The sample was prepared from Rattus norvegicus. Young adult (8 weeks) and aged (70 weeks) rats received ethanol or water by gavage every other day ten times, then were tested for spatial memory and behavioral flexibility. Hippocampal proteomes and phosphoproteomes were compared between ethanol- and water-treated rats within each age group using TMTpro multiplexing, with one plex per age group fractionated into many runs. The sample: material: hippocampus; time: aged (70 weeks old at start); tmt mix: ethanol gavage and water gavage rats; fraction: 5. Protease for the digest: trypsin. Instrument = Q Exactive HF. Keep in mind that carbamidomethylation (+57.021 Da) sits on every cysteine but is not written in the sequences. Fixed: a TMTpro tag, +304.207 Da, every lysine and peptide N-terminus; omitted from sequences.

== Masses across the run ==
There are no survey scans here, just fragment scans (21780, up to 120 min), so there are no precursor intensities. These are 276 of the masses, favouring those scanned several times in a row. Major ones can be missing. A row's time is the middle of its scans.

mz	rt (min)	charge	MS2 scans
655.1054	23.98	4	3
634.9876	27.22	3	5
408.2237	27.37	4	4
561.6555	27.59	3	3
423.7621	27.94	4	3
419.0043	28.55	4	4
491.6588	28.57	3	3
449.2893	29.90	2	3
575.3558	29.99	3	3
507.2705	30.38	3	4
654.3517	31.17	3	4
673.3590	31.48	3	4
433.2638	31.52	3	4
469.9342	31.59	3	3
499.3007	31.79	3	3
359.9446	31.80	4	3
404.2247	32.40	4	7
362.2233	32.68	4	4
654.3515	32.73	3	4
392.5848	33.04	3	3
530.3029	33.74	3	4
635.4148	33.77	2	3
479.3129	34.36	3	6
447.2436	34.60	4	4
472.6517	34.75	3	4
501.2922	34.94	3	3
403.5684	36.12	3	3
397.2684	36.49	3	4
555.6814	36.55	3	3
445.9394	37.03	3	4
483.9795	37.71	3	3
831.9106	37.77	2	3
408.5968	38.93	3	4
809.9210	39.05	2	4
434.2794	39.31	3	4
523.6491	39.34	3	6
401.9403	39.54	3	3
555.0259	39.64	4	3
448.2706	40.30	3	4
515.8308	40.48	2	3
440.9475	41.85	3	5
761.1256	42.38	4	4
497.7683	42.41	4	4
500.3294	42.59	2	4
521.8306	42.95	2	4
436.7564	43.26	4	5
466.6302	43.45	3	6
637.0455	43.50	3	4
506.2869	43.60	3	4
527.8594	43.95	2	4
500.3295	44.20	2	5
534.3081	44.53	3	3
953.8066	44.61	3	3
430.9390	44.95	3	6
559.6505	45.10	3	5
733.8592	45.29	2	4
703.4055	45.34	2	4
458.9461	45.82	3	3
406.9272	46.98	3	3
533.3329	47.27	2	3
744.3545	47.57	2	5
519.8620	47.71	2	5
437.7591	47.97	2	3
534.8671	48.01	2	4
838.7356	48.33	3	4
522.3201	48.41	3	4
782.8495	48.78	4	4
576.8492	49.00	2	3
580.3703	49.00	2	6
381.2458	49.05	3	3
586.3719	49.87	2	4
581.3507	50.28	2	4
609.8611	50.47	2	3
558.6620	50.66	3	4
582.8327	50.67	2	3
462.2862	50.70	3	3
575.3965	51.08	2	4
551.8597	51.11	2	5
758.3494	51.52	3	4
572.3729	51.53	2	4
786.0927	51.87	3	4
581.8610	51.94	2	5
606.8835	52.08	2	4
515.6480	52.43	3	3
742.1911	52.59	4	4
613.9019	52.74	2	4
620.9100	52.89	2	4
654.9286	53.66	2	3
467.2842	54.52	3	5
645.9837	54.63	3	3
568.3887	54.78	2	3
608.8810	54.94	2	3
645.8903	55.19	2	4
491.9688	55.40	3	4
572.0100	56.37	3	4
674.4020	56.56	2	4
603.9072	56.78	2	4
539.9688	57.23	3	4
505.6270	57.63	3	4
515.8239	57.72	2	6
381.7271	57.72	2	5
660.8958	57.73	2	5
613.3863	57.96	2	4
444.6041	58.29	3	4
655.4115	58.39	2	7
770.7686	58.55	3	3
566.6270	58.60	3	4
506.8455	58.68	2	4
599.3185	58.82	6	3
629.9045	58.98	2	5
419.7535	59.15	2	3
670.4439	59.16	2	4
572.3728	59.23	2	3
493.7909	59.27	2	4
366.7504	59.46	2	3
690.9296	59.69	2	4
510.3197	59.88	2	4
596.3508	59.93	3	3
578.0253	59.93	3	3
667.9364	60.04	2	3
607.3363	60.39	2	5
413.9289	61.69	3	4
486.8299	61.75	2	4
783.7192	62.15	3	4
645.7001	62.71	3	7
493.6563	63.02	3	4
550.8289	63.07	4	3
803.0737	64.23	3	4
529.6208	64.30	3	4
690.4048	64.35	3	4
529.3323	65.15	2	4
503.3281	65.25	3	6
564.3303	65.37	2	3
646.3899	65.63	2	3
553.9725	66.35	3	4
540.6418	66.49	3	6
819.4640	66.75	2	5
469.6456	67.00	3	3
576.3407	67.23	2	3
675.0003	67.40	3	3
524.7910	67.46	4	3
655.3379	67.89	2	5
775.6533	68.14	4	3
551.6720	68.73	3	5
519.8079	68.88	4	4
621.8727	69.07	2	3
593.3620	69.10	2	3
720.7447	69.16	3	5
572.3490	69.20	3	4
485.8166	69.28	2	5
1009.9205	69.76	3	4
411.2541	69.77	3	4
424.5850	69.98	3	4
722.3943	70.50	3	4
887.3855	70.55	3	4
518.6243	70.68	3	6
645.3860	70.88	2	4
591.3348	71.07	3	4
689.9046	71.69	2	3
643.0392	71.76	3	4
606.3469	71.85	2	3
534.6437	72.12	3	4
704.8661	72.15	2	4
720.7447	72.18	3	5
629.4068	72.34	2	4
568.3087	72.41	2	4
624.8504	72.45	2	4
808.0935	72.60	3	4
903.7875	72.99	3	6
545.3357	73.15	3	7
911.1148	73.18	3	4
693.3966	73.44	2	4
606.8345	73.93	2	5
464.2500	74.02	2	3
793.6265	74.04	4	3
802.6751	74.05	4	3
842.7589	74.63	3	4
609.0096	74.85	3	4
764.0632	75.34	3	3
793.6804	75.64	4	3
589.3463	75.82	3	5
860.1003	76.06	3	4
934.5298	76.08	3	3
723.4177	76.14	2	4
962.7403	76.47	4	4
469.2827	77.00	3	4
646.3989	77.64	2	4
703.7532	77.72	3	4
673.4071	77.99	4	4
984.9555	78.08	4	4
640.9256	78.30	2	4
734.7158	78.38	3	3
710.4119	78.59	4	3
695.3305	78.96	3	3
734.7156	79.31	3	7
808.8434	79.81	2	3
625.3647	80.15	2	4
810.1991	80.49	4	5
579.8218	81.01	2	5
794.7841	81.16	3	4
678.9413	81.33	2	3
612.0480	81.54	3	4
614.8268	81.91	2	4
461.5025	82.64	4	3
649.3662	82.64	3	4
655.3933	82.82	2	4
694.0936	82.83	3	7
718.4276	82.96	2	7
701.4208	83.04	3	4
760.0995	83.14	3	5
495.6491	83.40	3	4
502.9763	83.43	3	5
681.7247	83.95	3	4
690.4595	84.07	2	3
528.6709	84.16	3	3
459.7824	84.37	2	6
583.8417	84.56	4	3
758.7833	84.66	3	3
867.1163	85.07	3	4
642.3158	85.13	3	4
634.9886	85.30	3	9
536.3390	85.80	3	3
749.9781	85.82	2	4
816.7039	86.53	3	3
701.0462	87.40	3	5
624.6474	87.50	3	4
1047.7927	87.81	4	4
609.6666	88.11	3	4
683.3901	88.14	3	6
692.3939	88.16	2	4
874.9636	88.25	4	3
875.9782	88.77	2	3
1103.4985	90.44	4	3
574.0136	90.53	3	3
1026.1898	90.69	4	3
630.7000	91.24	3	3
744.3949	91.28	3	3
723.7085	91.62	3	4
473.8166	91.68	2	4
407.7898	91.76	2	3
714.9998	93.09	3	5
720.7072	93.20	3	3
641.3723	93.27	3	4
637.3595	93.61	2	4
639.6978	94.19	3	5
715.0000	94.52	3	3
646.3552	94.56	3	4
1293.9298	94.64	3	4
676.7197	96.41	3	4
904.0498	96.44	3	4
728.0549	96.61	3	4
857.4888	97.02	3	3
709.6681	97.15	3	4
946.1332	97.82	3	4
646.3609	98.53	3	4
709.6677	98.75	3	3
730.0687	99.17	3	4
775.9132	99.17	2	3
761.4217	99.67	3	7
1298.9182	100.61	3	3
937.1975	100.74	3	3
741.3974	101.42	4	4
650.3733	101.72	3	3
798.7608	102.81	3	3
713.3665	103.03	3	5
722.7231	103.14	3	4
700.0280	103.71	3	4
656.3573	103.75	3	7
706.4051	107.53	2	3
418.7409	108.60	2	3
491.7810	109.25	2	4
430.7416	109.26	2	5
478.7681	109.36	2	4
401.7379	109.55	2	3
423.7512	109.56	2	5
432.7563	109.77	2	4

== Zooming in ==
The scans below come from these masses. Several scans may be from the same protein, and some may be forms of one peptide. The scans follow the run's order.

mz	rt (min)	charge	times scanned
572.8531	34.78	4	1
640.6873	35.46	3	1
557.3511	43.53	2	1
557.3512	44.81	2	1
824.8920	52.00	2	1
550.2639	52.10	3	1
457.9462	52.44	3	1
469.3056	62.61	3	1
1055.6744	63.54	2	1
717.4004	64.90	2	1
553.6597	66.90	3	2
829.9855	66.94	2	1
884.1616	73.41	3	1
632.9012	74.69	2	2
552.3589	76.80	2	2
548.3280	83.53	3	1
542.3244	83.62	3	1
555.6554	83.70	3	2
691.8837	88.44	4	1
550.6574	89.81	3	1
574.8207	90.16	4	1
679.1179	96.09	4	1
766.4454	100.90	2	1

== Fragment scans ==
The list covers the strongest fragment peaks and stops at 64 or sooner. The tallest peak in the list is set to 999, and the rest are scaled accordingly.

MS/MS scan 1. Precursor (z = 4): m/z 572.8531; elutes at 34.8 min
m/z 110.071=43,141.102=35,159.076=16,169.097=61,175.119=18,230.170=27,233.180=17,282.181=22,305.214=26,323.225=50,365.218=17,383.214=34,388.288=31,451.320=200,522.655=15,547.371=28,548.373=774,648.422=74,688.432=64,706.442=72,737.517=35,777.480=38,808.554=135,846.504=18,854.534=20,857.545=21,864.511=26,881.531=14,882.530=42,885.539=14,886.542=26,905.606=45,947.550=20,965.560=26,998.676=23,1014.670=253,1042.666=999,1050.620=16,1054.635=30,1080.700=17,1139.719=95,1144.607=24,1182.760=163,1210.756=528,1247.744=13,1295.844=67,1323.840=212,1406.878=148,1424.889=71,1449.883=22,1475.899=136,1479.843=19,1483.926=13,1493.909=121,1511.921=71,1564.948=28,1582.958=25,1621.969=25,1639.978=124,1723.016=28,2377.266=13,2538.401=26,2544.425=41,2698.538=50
Candidate: KAPHPAITSAGTPK
Posterior probability: 99%
Runners-up: none
Peak annotations: Imm-H at 110.071 | int(AP-28) at 141.102 | int(SA) at 159.076 | int(AP) at 169.097 | int(PAI) at 282.181 | intact tag at 305.214 | y1 at 451.320 | y2 at 548.373 | y4-18 at 688.432 | y4 at 706.442 | b1 at 737.517 | y5 at 777.480 | b2 at 808.554 | y6-18 at 846.504 | y6 at 864.511 | b3 at 905.606 | y7-18 at 947.550 | y7 at 965.560 | a4 at 1014.670 | b4 at 1042.666 | b5 at 1139.719 | a6 at 1182.760 | b6 at 1210.756 | a7 at 1295.844 | b7 at 1323.840 | b8-18 at 1406.878 | b8 at 1424.889 | a9 at 1483.926 | b9-18 at 1493.909 | b9 at 1511.921 | b10-18 at 1564.948 | b10 at 1582.958 | b11-18 at 1621.969 | b11 at 1639.978 | b12-18 at 1723.016

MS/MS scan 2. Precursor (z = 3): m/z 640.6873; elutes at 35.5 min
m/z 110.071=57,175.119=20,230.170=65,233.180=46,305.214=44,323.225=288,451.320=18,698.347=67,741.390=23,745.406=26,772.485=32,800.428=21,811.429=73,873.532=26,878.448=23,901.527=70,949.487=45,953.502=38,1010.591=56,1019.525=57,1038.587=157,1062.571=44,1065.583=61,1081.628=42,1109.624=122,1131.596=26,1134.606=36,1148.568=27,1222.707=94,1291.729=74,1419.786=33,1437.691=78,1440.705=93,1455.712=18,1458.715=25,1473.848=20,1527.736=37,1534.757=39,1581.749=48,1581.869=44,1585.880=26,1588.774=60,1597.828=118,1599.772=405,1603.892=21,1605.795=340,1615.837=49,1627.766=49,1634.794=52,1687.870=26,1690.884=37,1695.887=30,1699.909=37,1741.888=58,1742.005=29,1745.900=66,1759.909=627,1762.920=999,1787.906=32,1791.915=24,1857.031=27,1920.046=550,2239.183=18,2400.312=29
Candidate: none found

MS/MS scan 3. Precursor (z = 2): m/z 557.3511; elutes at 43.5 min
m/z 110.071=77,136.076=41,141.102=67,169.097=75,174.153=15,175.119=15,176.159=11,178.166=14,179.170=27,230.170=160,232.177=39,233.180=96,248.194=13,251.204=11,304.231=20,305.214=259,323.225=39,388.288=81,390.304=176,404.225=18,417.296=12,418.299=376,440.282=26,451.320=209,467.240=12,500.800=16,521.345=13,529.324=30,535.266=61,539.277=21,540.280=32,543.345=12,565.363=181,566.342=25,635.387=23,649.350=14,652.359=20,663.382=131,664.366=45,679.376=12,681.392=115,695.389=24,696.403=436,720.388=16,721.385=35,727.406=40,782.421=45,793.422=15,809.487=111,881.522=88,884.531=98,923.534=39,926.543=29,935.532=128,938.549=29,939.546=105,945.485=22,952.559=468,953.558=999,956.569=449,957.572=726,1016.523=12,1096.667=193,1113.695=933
Candidate: LLPVDPR
Posterior probability: 65%
Runners-up: none
Peak annotations: y1 at 175.119 | intact tag at 305.214 | a1 at 390.304 | b1 at 418.299 | y6-17 at 679.376 | y6 at 696.403 | precursor at 1113.695

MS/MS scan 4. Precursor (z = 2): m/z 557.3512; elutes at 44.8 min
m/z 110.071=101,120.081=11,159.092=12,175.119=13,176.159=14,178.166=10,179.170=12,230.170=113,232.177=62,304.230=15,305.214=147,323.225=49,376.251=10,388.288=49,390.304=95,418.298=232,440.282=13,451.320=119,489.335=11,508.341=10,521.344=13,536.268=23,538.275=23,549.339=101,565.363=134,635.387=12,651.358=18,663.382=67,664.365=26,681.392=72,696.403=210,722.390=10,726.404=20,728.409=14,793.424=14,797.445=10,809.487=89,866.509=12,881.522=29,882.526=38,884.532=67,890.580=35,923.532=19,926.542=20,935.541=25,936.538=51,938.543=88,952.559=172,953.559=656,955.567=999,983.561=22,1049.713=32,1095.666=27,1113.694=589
Candidate: LLPVDPR
Posterior probability: 65%
Runners-up: none
Peak annotations: y1 at 175.119 | intact tag at 305.214 | a1 at 390.304 | b1 at 418.298 | y6 at 696.403 | precursor at 1113.694

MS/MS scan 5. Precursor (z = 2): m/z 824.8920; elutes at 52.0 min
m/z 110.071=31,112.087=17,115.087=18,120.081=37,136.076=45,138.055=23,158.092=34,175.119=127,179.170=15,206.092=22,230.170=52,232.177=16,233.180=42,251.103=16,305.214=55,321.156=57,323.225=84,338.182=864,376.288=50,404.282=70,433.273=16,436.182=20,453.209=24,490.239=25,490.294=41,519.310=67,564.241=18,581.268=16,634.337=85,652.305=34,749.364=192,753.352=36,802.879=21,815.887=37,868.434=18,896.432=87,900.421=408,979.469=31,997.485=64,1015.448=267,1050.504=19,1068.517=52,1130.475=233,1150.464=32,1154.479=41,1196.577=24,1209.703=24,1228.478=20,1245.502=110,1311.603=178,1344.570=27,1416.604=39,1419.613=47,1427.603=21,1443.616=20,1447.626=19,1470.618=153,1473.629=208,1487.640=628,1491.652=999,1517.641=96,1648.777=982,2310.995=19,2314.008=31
Candidate: VDDDFTAQDYR
Posterior probability: 99%
Runners-up: none
Peak annotations: Imm-R-17 at 112.087 | Imm-F at 120.081 | Imm-Y at 136.076 | y1-17 at 158.092 | y1 at 175.119 | intact tag at 305.214 | y2-17 at 321.156 | y2 at 338.182 | a1 at 376.288 | b1 at 404.282 | y3-17 at 436.182 | y3 at 453.209 | b2 at 519.310 | y4-17 at 564.241 | y4 at 581.268 | b3 at 634.337 | y5 at 652.305 | b4 at 749.364 | y6 at 753.352 | precursor-18^2 at 815.887 | a5 at 868.434 | b5 at 896.432 | y7 at 900.421 | b6-18 at 979.469 | b6 at 997.485 | y8 at 1015.448 | b7-18 at 1050.504 | b7 at 1068.517 | y9 at 1130.475 | b8 at 1196.577 | y10-17 at 1228.478 | y10 at 1245.502 | b9 at 1311.603 | precursor at 1648.777

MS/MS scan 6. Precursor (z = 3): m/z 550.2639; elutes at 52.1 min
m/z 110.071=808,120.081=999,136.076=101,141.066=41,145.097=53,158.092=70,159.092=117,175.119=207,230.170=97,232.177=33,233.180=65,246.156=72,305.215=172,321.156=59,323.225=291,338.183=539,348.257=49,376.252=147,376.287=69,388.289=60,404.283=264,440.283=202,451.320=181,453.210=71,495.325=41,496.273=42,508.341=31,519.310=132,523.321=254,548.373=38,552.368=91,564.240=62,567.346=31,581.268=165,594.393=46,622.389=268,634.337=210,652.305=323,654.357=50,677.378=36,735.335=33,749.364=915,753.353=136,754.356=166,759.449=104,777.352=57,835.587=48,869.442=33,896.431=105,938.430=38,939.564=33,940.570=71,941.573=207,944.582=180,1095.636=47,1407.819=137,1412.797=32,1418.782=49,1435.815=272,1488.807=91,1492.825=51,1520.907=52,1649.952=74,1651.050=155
Same neutral mass as scan 5, in a different charge state and at about the same time. Shared peaks include that scan's b4, b5, y1, y2, y3, y4, y5 and y6.
Candidate: VDDDFTAQDYR
Posterior probability: 99%
Runners-up: none
Peak annotations: Imm-F at 120.081 | Imm-Y at 136.076 | y1-17 at 158.092 | y1 at 175.119 | intact tag at 305.215 | y2-17 at 321.156 | y2 at 338.183 | a1 at 376.287 | b1 at 404.283 | y3 at 453.210 | b2 at 519.310 | y4-17 at 564.240 | y4 at 581.268 | b3 at 634.337 | y5 at 652.305 | b4 at 749.364 | y6 at 753.353 | b5 at 896.431

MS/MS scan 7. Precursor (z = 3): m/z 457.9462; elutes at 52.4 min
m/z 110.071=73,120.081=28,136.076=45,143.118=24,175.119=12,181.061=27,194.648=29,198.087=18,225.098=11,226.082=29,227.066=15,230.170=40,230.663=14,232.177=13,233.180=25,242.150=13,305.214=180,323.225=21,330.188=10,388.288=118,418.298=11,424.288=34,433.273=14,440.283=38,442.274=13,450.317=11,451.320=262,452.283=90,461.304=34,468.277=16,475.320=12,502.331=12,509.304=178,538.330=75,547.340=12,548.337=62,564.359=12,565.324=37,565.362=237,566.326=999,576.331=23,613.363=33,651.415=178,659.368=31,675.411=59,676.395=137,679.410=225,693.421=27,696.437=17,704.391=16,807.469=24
Candidate: FGGLQNK
Posterior probability: 99%
Runners-up: none
Peak annotations: Imm-F at 120.081 | int(LQ) at 242.150 | intact tag at 305.214 | a1 at 424.288 | y1 at 451.320 | b1 at 452.283 | b2 at 509.304 | a3 at 538.330 | y2-17 at 548.337 | y2 at 565.362 | b3 at 566.326 | a4 at 651.415 | y3-18 at 675.411 | y3-17 at 676.395 | b4 at 679.410 | y3 at 693.421 | b5 at 807.469

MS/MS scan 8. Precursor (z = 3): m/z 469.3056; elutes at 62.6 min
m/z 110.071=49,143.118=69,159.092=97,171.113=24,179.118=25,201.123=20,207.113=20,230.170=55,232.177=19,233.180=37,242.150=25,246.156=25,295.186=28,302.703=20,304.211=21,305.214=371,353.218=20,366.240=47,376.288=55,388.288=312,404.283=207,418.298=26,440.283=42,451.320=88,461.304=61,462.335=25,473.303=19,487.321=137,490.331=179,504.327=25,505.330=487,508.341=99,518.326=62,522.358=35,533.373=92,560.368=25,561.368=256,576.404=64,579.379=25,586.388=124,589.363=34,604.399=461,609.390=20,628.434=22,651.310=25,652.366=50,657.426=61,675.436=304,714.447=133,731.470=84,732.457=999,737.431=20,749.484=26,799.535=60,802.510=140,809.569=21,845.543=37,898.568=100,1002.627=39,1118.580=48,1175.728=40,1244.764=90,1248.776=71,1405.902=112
Candidate: no peptide assigned

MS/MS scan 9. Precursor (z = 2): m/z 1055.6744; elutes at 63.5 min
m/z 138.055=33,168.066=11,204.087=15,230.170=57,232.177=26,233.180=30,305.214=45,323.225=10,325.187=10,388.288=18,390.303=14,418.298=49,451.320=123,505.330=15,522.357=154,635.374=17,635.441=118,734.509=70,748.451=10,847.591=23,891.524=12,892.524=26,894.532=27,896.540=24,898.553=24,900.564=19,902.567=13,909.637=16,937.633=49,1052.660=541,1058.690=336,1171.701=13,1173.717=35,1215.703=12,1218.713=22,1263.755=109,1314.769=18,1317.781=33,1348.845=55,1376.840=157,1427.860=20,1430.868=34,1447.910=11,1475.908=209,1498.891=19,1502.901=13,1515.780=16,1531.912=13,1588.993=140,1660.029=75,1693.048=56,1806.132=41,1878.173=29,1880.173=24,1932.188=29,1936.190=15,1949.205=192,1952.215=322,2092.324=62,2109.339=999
Candidate: LSKDPNIVIAK
Posterior probability: 99%
Runners-up: none
Peak annotations: intact tag at 305.214 | int(PNI) at 325.187 | a1 at 390.303 | b1 at 418.298 | y1 at 451.320 | b2 at 505.330 | y2 at 522.357 | y3 at 635.441 | y4 at 734.509 | y5 at 847.591 | a3 at 909.637 | b3 at 937.633 | b4 at 1052.660 | y7 at 1058.690 | y8 at 1173.717 | b6 at 1263.755 | a7 at 1348.845 | b7 at 1376.840 | a8 at 1447.910 | b8 at 1475.908 | b9 at 1588.993 | b10 at 1660.029 | y10 at 1693.048

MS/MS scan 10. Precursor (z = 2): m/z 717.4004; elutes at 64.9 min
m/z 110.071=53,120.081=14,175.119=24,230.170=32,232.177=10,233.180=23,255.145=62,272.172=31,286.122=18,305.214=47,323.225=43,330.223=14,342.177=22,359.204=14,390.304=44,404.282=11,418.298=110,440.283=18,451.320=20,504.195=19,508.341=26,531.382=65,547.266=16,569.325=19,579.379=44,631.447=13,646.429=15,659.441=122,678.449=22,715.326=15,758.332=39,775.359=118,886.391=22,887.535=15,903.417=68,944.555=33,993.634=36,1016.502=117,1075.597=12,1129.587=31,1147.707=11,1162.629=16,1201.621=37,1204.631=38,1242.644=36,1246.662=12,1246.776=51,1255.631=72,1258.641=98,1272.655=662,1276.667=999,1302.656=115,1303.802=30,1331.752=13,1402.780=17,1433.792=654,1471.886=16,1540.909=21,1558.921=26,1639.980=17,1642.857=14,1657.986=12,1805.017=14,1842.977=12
Candidate: LIQPMGMSPR
Posterior probability: 99%
Runners-up: none
Peak annotations: y1 at 175.119 | y2-17 at 255.145 | y2 at 272.172 | int(PMG) at 286.122 | intact tag at 305.214 | y3-17 at 342.177 | y3 at 359.204 | a1 at 390.304 | b1 at 418.298 | int(PMGMS) at 504.195 | b2 at 531.382 | y5 at 547.266 | a3 at 631.447 | b3 at 659.441 | y7-17 at 758.332 | y7 at 775.359 | y8-17 at 886.391 | b5 at 887.535 | y8 at 903.417 | b6 at 944.555 | y9 at 1016.502 | b7 at 1075.597 | b8 at 1162.629 | b9-17 at 1242.644 | precursor at 1433.792

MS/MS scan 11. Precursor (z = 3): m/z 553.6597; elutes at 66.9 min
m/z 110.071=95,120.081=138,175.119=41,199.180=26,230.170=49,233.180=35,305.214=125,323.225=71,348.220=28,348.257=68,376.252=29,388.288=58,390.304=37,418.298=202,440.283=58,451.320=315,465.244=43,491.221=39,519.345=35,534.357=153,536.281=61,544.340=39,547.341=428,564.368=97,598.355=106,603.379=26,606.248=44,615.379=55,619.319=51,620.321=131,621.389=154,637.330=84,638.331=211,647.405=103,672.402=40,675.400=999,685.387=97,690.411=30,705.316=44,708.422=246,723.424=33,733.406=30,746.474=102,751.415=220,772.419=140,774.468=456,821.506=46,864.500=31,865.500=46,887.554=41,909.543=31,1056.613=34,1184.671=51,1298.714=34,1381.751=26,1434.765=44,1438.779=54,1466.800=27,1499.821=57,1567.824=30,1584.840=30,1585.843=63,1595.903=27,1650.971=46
Candidate: LEQVLSSM[Oxidation]K
Posterior probability: 99%
Runners-up: none
Peak annotations: intact tag at 305.214 | a1 at 390.304 | b1 at 418.298 | y1 at 451.320 | a2 at 519.345 | y2-64 at 534.357 | b2 at 547.341 | y2 at 598.355 | y3-64 at 621.389 | a3 at 647.405 | b3 at 675.400 | y3 at 685.387 | y4-64 at 708.422 | a4 at 746.474 | y4 at 772.419 | b4 at 774.468 | y5-64 at 821.506 | b5 at 887.554

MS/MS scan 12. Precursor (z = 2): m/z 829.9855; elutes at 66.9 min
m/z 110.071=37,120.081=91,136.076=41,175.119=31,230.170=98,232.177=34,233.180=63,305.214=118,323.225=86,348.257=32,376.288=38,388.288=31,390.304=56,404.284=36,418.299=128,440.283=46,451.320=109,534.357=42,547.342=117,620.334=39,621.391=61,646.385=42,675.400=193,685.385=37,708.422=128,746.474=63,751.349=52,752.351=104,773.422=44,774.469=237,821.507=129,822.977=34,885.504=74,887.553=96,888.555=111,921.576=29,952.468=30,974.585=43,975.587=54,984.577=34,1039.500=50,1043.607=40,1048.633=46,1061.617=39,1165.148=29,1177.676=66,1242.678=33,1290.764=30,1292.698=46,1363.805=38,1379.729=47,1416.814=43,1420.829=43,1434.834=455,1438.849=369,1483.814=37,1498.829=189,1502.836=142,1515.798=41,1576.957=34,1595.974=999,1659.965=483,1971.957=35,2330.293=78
The same neutral mass as scan 11, in a different charge state and at about the same time. Shared peaks include that scan's b1, b2, b3, b4, b5, y1 and y3.
Candidate: LEQVLSSM[Oxidation]K
Posterior probability: 99%
Runners-up: none
Peak annotations: intact tag at 305.214 | a1 at 390.304 | b1 at 418.299 | y1 at 451.320 | y2-64 at 534.357 | b2 at 547.342 | y3-64 at 621.391 | b3 at 675.400 | y3 at 685.385 | y4-64 at 708.422 | a4 at 746.474 | b4 at 774.469 | y5-64 at 821.507 | y5 at 885.504 | b5 at 887.553 | b6 at 974.585 | y6 at 984.577 | b7-18 at 1043.607 | y7-64 at 1048.633 | b7 at 1061.617 | y8-64 at 1177.676

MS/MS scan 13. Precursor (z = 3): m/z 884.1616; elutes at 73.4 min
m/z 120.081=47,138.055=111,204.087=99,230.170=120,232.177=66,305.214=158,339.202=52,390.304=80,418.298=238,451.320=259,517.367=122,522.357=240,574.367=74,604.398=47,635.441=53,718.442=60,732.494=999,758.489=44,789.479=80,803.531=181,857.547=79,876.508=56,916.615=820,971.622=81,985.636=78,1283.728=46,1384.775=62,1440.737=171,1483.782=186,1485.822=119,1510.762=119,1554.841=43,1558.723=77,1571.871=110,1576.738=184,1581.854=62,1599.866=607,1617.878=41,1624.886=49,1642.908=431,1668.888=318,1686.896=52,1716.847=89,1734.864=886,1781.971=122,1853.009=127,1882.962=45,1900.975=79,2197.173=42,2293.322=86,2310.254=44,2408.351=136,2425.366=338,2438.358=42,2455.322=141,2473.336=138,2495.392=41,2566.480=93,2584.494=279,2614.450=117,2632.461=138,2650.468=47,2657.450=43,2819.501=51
Candidate: unidentified

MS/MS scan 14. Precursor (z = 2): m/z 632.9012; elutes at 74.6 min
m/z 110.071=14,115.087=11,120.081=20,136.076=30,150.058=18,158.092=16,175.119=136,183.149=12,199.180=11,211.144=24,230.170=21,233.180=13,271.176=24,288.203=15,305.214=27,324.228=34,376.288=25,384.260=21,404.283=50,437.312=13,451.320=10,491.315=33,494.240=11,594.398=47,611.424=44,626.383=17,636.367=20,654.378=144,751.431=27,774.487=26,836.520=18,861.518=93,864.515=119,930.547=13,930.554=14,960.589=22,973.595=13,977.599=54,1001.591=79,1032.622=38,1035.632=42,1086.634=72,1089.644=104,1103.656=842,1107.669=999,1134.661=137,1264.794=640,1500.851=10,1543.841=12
Candidate: VSYPLLIR
Posterior probability: 99%
Runners-up: none
Peak annotations: Imm-Y at 136.076 | y1-17 at 158.092 | y1 at 175.119 | y2-17 at 271.176 | y2 at 288.203 | intact tag at 305.214 | int(PLL) at 324.228 | a1 at 376.288 | y3-17 at 384.260 | b1 at 404.283 | int(PLLI) at 437.312 | b2 at 491.315 | y5-17 at 594.398 | y5 at 611.424 | a3 at 626.383 | b3-18 at 636.367 | b3 at 654.378 | b4 at 751.431 | y6 at 774.487 | a5 at 836.520 | y7 at 861.518 | b5 at 864.515 | b6 at 977.599 | precursor at 1264.794

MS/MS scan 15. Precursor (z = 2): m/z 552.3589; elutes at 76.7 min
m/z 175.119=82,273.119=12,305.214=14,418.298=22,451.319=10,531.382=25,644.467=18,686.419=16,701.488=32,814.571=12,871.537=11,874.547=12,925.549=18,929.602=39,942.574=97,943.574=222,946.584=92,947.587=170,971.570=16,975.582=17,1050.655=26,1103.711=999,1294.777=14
Candidate: LLLGLDR
Posterior probability: 90%
Runners-up: none
Peak annotations: y1 at 175.119 | y2-17 at 273.119 | intact tag at 305.214 | b1 at 418.298 | b2 at 531.382 | b3 at 644.467 | y6 at 686.419 | b4 at 701.488 | b5 at 814.571 | b6 at 929.602 | precursor at 1103.711

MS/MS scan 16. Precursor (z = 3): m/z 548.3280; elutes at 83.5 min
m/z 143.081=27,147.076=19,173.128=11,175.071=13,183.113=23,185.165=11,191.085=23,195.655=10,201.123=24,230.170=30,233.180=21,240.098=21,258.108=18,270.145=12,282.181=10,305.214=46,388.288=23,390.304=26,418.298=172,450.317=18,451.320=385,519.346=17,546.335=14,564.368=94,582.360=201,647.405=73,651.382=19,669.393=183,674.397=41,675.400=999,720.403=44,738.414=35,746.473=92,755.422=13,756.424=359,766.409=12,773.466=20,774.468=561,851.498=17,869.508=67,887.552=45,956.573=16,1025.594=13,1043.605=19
Compared with scan 12, the neutral mass is about 15.99 Da lighter. The peaks in common include that scan's b1, b3, b4, b5 and y1. Shifted by that mass: that scan's y3 to 669.393, y5 to 869.508.
Candidate: LEQVLSSMK
Posterior probability: 99%
Runners-up: none
Peak annotations: int(SS-28) at 147.076 | int(LS-28) at 173.128 | int(SS) at 175.071 | int(LS-18) at 183.113 | int(LS) at 201.123 | int(EQ-18) at 240.098 | int(EQ) at 258.108 | intact tag at 305.214 | a1 at 390.304 | b1 at 418.298 | y1 at 451.320 | a2 at 519.346 | y2 at 582.360 | a3 at 647.405 | y3-18 at 651.382 | y3 at 669.393 | b3 at 675.400 | y4-18 at 738.414 | a4 at 746.473 | y4 at 756.424 | b4 at 774.468 | y5-18 at 851.498 | y5 at 869.508 | b5 at 887.552 | b6-18 at 956.573 | b7-18 at 1043.605

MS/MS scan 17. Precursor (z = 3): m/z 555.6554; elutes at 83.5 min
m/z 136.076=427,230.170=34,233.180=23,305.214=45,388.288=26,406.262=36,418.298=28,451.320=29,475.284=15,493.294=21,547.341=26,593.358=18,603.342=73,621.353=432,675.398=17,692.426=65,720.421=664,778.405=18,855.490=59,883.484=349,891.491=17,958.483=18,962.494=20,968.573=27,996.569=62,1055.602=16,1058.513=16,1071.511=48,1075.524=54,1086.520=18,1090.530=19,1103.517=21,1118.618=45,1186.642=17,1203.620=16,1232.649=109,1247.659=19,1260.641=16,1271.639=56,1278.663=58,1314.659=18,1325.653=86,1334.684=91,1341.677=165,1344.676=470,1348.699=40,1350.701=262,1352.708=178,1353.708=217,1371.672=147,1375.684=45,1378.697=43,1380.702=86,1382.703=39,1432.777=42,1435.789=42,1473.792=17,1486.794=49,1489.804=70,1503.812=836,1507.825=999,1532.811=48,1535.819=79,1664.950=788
Candidate: unassigned

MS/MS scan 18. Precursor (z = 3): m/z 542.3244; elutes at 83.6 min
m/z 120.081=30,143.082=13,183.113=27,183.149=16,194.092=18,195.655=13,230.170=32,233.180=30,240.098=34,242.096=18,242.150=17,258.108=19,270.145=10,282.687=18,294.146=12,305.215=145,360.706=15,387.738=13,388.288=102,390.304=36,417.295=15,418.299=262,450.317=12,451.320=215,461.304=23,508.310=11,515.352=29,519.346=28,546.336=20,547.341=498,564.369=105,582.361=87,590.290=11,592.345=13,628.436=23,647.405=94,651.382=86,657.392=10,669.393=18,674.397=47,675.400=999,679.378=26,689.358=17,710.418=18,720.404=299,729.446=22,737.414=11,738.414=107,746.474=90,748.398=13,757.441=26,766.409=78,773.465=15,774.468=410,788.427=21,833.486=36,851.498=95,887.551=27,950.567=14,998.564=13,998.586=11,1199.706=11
Against scan 16, this peptide measures about 18.01 Da lighter. The peaks in common include scan 16's b1, b3, b4, b5, y1, y2 and y3. Moved by the same mass: scan 16's y4 to 738.414, y5 to 851.498.
Candidate: LEQVLS[Dehydrated]SMK
Posterior probability: 70%
Runners-up: LEQVLSS[Dehydrated]MK (prob. 20%)
The peaks do not settle the modification site.
Peak annotations (best match): int(LS[Dehydrated]) at 183.113 | int(EQ-18) at 240.098 | int(EQ) at 258.108 | int(LS[Dehydrated]S) at 270.145 | intact tag at 305.215 | y4-18^2 at 360.706 | a1 at 390.304 | b1 at 418.299 | y1 at 451.320 | a2 at 519.346 | b2 at 547.341 | y2 at 582.361 | a3 at 647.405 | y3-18 at 651.382 | b3-18 at 657.392 | y3 at 669.393 | b3 at 675.400 | y4-18 at 720.404 | y4 at 738.414 | a4 at 746.474 | b4-17 at 757.441 | b4 at 774.468 | y5-18 at 833.486 | y5 at 851.498 | b5 at 887.551 | y6 at 950.567

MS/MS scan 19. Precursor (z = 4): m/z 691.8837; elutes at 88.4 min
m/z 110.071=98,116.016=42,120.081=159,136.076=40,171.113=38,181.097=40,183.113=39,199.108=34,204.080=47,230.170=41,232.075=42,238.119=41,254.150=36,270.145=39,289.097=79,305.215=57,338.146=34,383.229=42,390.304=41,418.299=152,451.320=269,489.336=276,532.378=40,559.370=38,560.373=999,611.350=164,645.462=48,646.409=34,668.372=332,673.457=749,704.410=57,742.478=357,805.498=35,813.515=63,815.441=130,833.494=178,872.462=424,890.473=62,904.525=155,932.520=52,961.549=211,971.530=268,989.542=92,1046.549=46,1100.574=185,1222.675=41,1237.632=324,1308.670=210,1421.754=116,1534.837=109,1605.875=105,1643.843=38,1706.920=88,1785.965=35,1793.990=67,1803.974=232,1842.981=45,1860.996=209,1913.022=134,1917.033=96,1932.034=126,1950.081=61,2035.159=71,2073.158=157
Candidate: IAAICAGPTALLAHEVGFGCK
Posterior probability: 99%
Runners-up: none
Peak annotations: Imm-H at 110.071 | Imm-F at 120.081 | int(PT-28) at 171.113 | int(PT-18) at 181.097 | int(PT) at 199.108 | int(CA-28) at 204.080 | int(CA) at 232.075 | int(PTA) at 270.145 | int(CAG) at 289.097 | intact tag at 305.215 | int(AHE) at 338.146 | int(PTAL) at 383.229 | a1 at 390.304 | b1 at 418.299 | y1 at 451.320 | b2 at 489.336 | a3 at 532.378 | b3 at 560.373 | y2 at 611.350 | a4 at 645.462 | y3 at 668.372 | b4 at 673.457 | a5 at 805.498 | y4 at 815.441 | b5 at 833.494 | y5 at 872.462 | b6 at 904.525 | b7 at 961.549 | y6 at 971.530 | y7 at 1100.574 | y8 at 1237.632 | y9 at 1308.670 | y10 at 1421.754 | y11 at 1534.837 | y12 at 1605.875 | y13 at 1706.920 | y14-18 at 1785.965 | b15 at 1793.990 | y14 at 1803.974 | y15-18 at 1842.981 | y15 at 1860.996 | y16 at 1932.034 | b17 at 1950.081

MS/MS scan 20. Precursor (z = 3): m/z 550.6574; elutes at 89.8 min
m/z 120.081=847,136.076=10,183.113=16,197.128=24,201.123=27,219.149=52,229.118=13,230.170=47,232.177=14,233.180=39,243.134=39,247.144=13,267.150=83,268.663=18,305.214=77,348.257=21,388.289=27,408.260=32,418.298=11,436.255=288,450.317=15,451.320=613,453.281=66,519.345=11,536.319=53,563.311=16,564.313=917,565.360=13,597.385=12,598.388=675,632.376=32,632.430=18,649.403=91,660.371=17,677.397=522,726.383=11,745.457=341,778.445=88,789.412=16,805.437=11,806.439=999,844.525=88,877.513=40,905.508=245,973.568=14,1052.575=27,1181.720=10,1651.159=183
Candidate: MQIEVFFK
Posterior probability: 99%
Runners-up: none
Peak annotations: Imm-F at 120.081 | int(EV-28) at 201.123 | int(VF-28) at 219.149 | int(EV) at 229.118 | int(IE) at 243.134 | int(VF) at 247.144 | intact tag at 305.214 | a1 at 408.260 | b1 at 436.255 | y1 at 451.320 | a2 at 536.319 | b2 at 564.313 | y2 at 598.388 | a3 at 649.403 | b3-17 at 660.371 | b3 at 677.397 | y3 at 745.457 | a4 at 778.445 | b4-17 at 789.412 | b4 at 806.439 | y4 at 844.525 | a5 at 877.513 | b5 at 905.508 | y5 at 973.568 | b6 at 1052.575

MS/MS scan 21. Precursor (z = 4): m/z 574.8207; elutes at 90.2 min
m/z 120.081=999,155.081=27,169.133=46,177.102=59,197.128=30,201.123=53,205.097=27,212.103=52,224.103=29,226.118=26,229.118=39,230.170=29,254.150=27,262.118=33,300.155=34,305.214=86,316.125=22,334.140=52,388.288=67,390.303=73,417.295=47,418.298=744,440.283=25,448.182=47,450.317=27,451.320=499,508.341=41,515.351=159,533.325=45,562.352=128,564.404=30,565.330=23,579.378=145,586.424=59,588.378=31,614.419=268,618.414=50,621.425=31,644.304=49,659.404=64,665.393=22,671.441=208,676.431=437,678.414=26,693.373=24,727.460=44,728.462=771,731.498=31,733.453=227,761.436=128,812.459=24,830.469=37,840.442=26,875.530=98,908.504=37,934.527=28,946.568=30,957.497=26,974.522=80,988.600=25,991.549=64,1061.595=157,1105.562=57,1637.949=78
Candidate: LPVGGFADLMGSNGPQK
Posterior probability: 99%
Runners-up: none
Peak annotations: Imm-F at 120.081 | int(GP) at 155.081 | int(PV-28) at 169.133 | int(GF-28) at 177.102 | int(PV) at 197.128 | int(DL-28) at 201.123 | int(GF) at 205.097 | int(PQ) at 226.118 | int(DL) at 229.118 | int(PVG) at 254.150 | int(GGF) at 262.118 | int(ADL) at 300.155 | intact tag at 305.214 | int(GSNG) at 316.125 | int(FAD) at 334.140 | a1 at 390.303 | b1 at 418.298 | y1 at 451.320 | b2 at 515.351 | y2-17 at 562.352 | y2 at 579.378 | a3 at 586.424 | b3 at 614.419 | y3-17 at 659.404 | b4 at 671.441 | y3 at 676.431 | b5 at 728.462 | y4 at 733.453 | y5-17 at 830.469 | b6 at 875.530 | y6 at 934.527 | b7 at 946.568 | y7-17 at 974.522 | y7 at 991.549 | b8 at 1061.595 | y8-17 at 1105.562

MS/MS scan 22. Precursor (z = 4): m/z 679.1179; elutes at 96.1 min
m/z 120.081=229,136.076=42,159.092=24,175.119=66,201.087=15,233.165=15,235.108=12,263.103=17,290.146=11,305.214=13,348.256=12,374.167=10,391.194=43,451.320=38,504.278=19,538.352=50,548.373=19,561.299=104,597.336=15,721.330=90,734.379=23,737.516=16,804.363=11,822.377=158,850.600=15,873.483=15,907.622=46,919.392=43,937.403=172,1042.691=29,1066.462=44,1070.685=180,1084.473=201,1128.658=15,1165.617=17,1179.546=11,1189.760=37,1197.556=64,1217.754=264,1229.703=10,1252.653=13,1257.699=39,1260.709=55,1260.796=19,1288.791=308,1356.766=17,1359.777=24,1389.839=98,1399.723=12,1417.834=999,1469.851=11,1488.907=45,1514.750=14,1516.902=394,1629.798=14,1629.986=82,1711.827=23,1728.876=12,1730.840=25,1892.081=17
Candidate: KLGYFAEVLFDTCGITDR
Posterior probability: 99%
Runners-up: none
Peak annotations: Imm-F at 120.081 | Imm-Y at 136.076 | y1 at 175.119 | int(AE) at 201.087 | int(FD-28) at 235.108 | int(FD) at 263.103 | y2 at 290.146 | intact tag at 305.214 | y3-17 at 374.167 | y3 at 391.194 | y4 at 504.278 | y5 at 561.299 | y6 at 721.330 | b1 at 737.516 | y7-18 at 804.363 | y7 at 822.377 | b2 at 850.600 | b3 at 907.622 | y8-18 at 919.392 | y8 at 937.403 | a4 at 1042.691 | y9-18 at 1066.462 | b4 at 1070.685 | y9 at 1084.473 | y10-18 at 1179.546 | a5 at 1189.760 | y10 at 1197.556 | b5 at 1217.754 | a6 at 1260.796 | b6 at 1288.791 | a7 at 1389.839 | b7 at 1417.834 | a8 at 1488.907 | b8 at 1516.902 | b9 at 1629.986 | b11 at 1892.081

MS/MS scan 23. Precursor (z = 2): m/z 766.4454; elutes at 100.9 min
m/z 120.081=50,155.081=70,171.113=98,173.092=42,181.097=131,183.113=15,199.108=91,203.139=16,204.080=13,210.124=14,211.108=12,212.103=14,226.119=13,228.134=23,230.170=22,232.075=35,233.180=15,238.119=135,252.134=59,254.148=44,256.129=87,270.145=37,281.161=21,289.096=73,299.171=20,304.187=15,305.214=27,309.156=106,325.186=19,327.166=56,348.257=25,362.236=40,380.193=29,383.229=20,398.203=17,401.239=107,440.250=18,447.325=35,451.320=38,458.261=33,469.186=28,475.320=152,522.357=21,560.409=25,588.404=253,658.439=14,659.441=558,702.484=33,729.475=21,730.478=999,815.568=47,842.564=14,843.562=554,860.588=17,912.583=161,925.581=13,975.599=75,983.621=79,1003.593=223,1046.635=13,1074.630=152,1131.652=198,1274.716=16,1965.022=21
Candidate: GLIAAICAGPTAL
Posterior probability: 99%
Runners-up: none
Peak annotations: int(GP) at 155.081 | int(PT-28) at 171.113 | int(TA) at 173.092 | int(PT-18) at 181.097 | int(PT) at 199.108 | y2 at 203.139 | int(CA-28) at 204.080 | int(AGP) at 226.119 | int(CA) at 232.075 | int(GPT-18) at 238.119 | int(PTA-18) at 252.134 | int(GPT) at 256.129 | int(PTA) at 270.145 | int(CAG) at 289.096 | y3 at 304.187 | intact tag at 305.214 | int(AGPT) at 327.166 | b1 at 362.236 | y4-18 at 383.229 | y4 at 401.239 | y5-18 at 440.250 | a2 at 447.325 | y5 at 458.261 | b2 at 475.320 | a3 at 560.409 | b3 at 588.404 | b4 at 659.441 | a5 at 702.484 | b5 at 730.478 | a6 at 815.568 | b6 at 843.562 | a7 at 975.599 | b7 at 1003.593 | a8 at 1046.635 | b8 at 1074.630 | b9 at 1131.652

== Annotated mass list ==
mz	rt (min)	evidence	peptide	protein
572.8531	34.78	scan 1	KAPHPAITSAGTPK	Cdk5r1
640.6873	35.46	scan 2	unassigned	-
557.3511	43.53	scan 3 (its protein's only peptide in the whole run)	LLPVDPR (uncertain)	Afg2b, if the peptide is right (rests on one peptide)
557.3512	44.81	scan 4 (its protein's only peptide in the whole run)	LLPVDPR (uncertain)	Afg2b, if the peptide is right (rests on one peptide)
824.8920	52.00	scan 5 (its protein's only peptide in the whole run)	VDDDFTAQDYR	Crlf3 (rests on one peptide)
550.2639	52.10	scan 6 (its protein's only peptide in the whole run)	VDDDFTAQDYR	Crlf3 (rests on one peptide)
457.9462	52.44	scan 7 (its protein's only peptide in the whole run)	FGGLQNK	Smchd1 (rests on one peptide)
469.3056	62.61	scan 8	unassigned	-
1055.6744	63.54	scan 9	LSKDPNIVIAK	Pdia3
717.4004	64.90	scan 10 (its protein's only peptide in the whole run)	LIQPMGMSPR	Ric8a (rests on one peptide)
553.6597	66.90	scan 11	LEQVLSSM[Oxidation]K	Idh3B
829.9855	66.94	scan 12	LEQVLSSM[Oxidation]K	Idh3B
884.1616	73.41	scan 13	unassigned	-
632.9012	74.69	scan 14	VSYPLLIR	Cntnap1
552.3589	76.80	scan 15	LLLGLDR	Cdk5r1
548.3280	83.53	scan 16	LEQVLSSMK	Idh3B
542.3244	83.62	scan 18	LEQVLS[Dehydrated]SMK (site uncertain)	Idh3B
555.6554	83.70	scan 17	unassigned	-
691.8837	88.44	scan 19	IAAICAGPTALLAHEVGFGCK	Park7
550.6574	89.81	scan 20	MQIEVFFK	Arfgef1 (or a close relative)
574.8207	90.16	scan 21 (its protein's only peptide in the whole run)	LPVGGFADLMGSNGPQK	Itch (rests on one peptide)
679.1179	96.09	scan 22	KLGYFAEVLFDTCGITDR	Cntnap1
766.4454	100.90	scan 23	GLIAAICAGPTAL	Park7

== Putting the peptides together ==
- Scans 1 and 15: 2 peptides of Cyclin-dependent kinase 5 activator 1 (Cdk5r1, P61810). These scans cover residues 127-140 and 301-307 of its 307 residues.
- Scans 14 and 22: 2 peptides of Contactin-associated protein 1 (Cntnap1, P97846). These scans cover residues 471-478 and 527-544 of its 1381 residues.
- Scans 19 and 23: 2 peptides of Parkinson disease protein 7 homolog (Park7, O88767). These scans cover residues 100-122 of its 189 residues.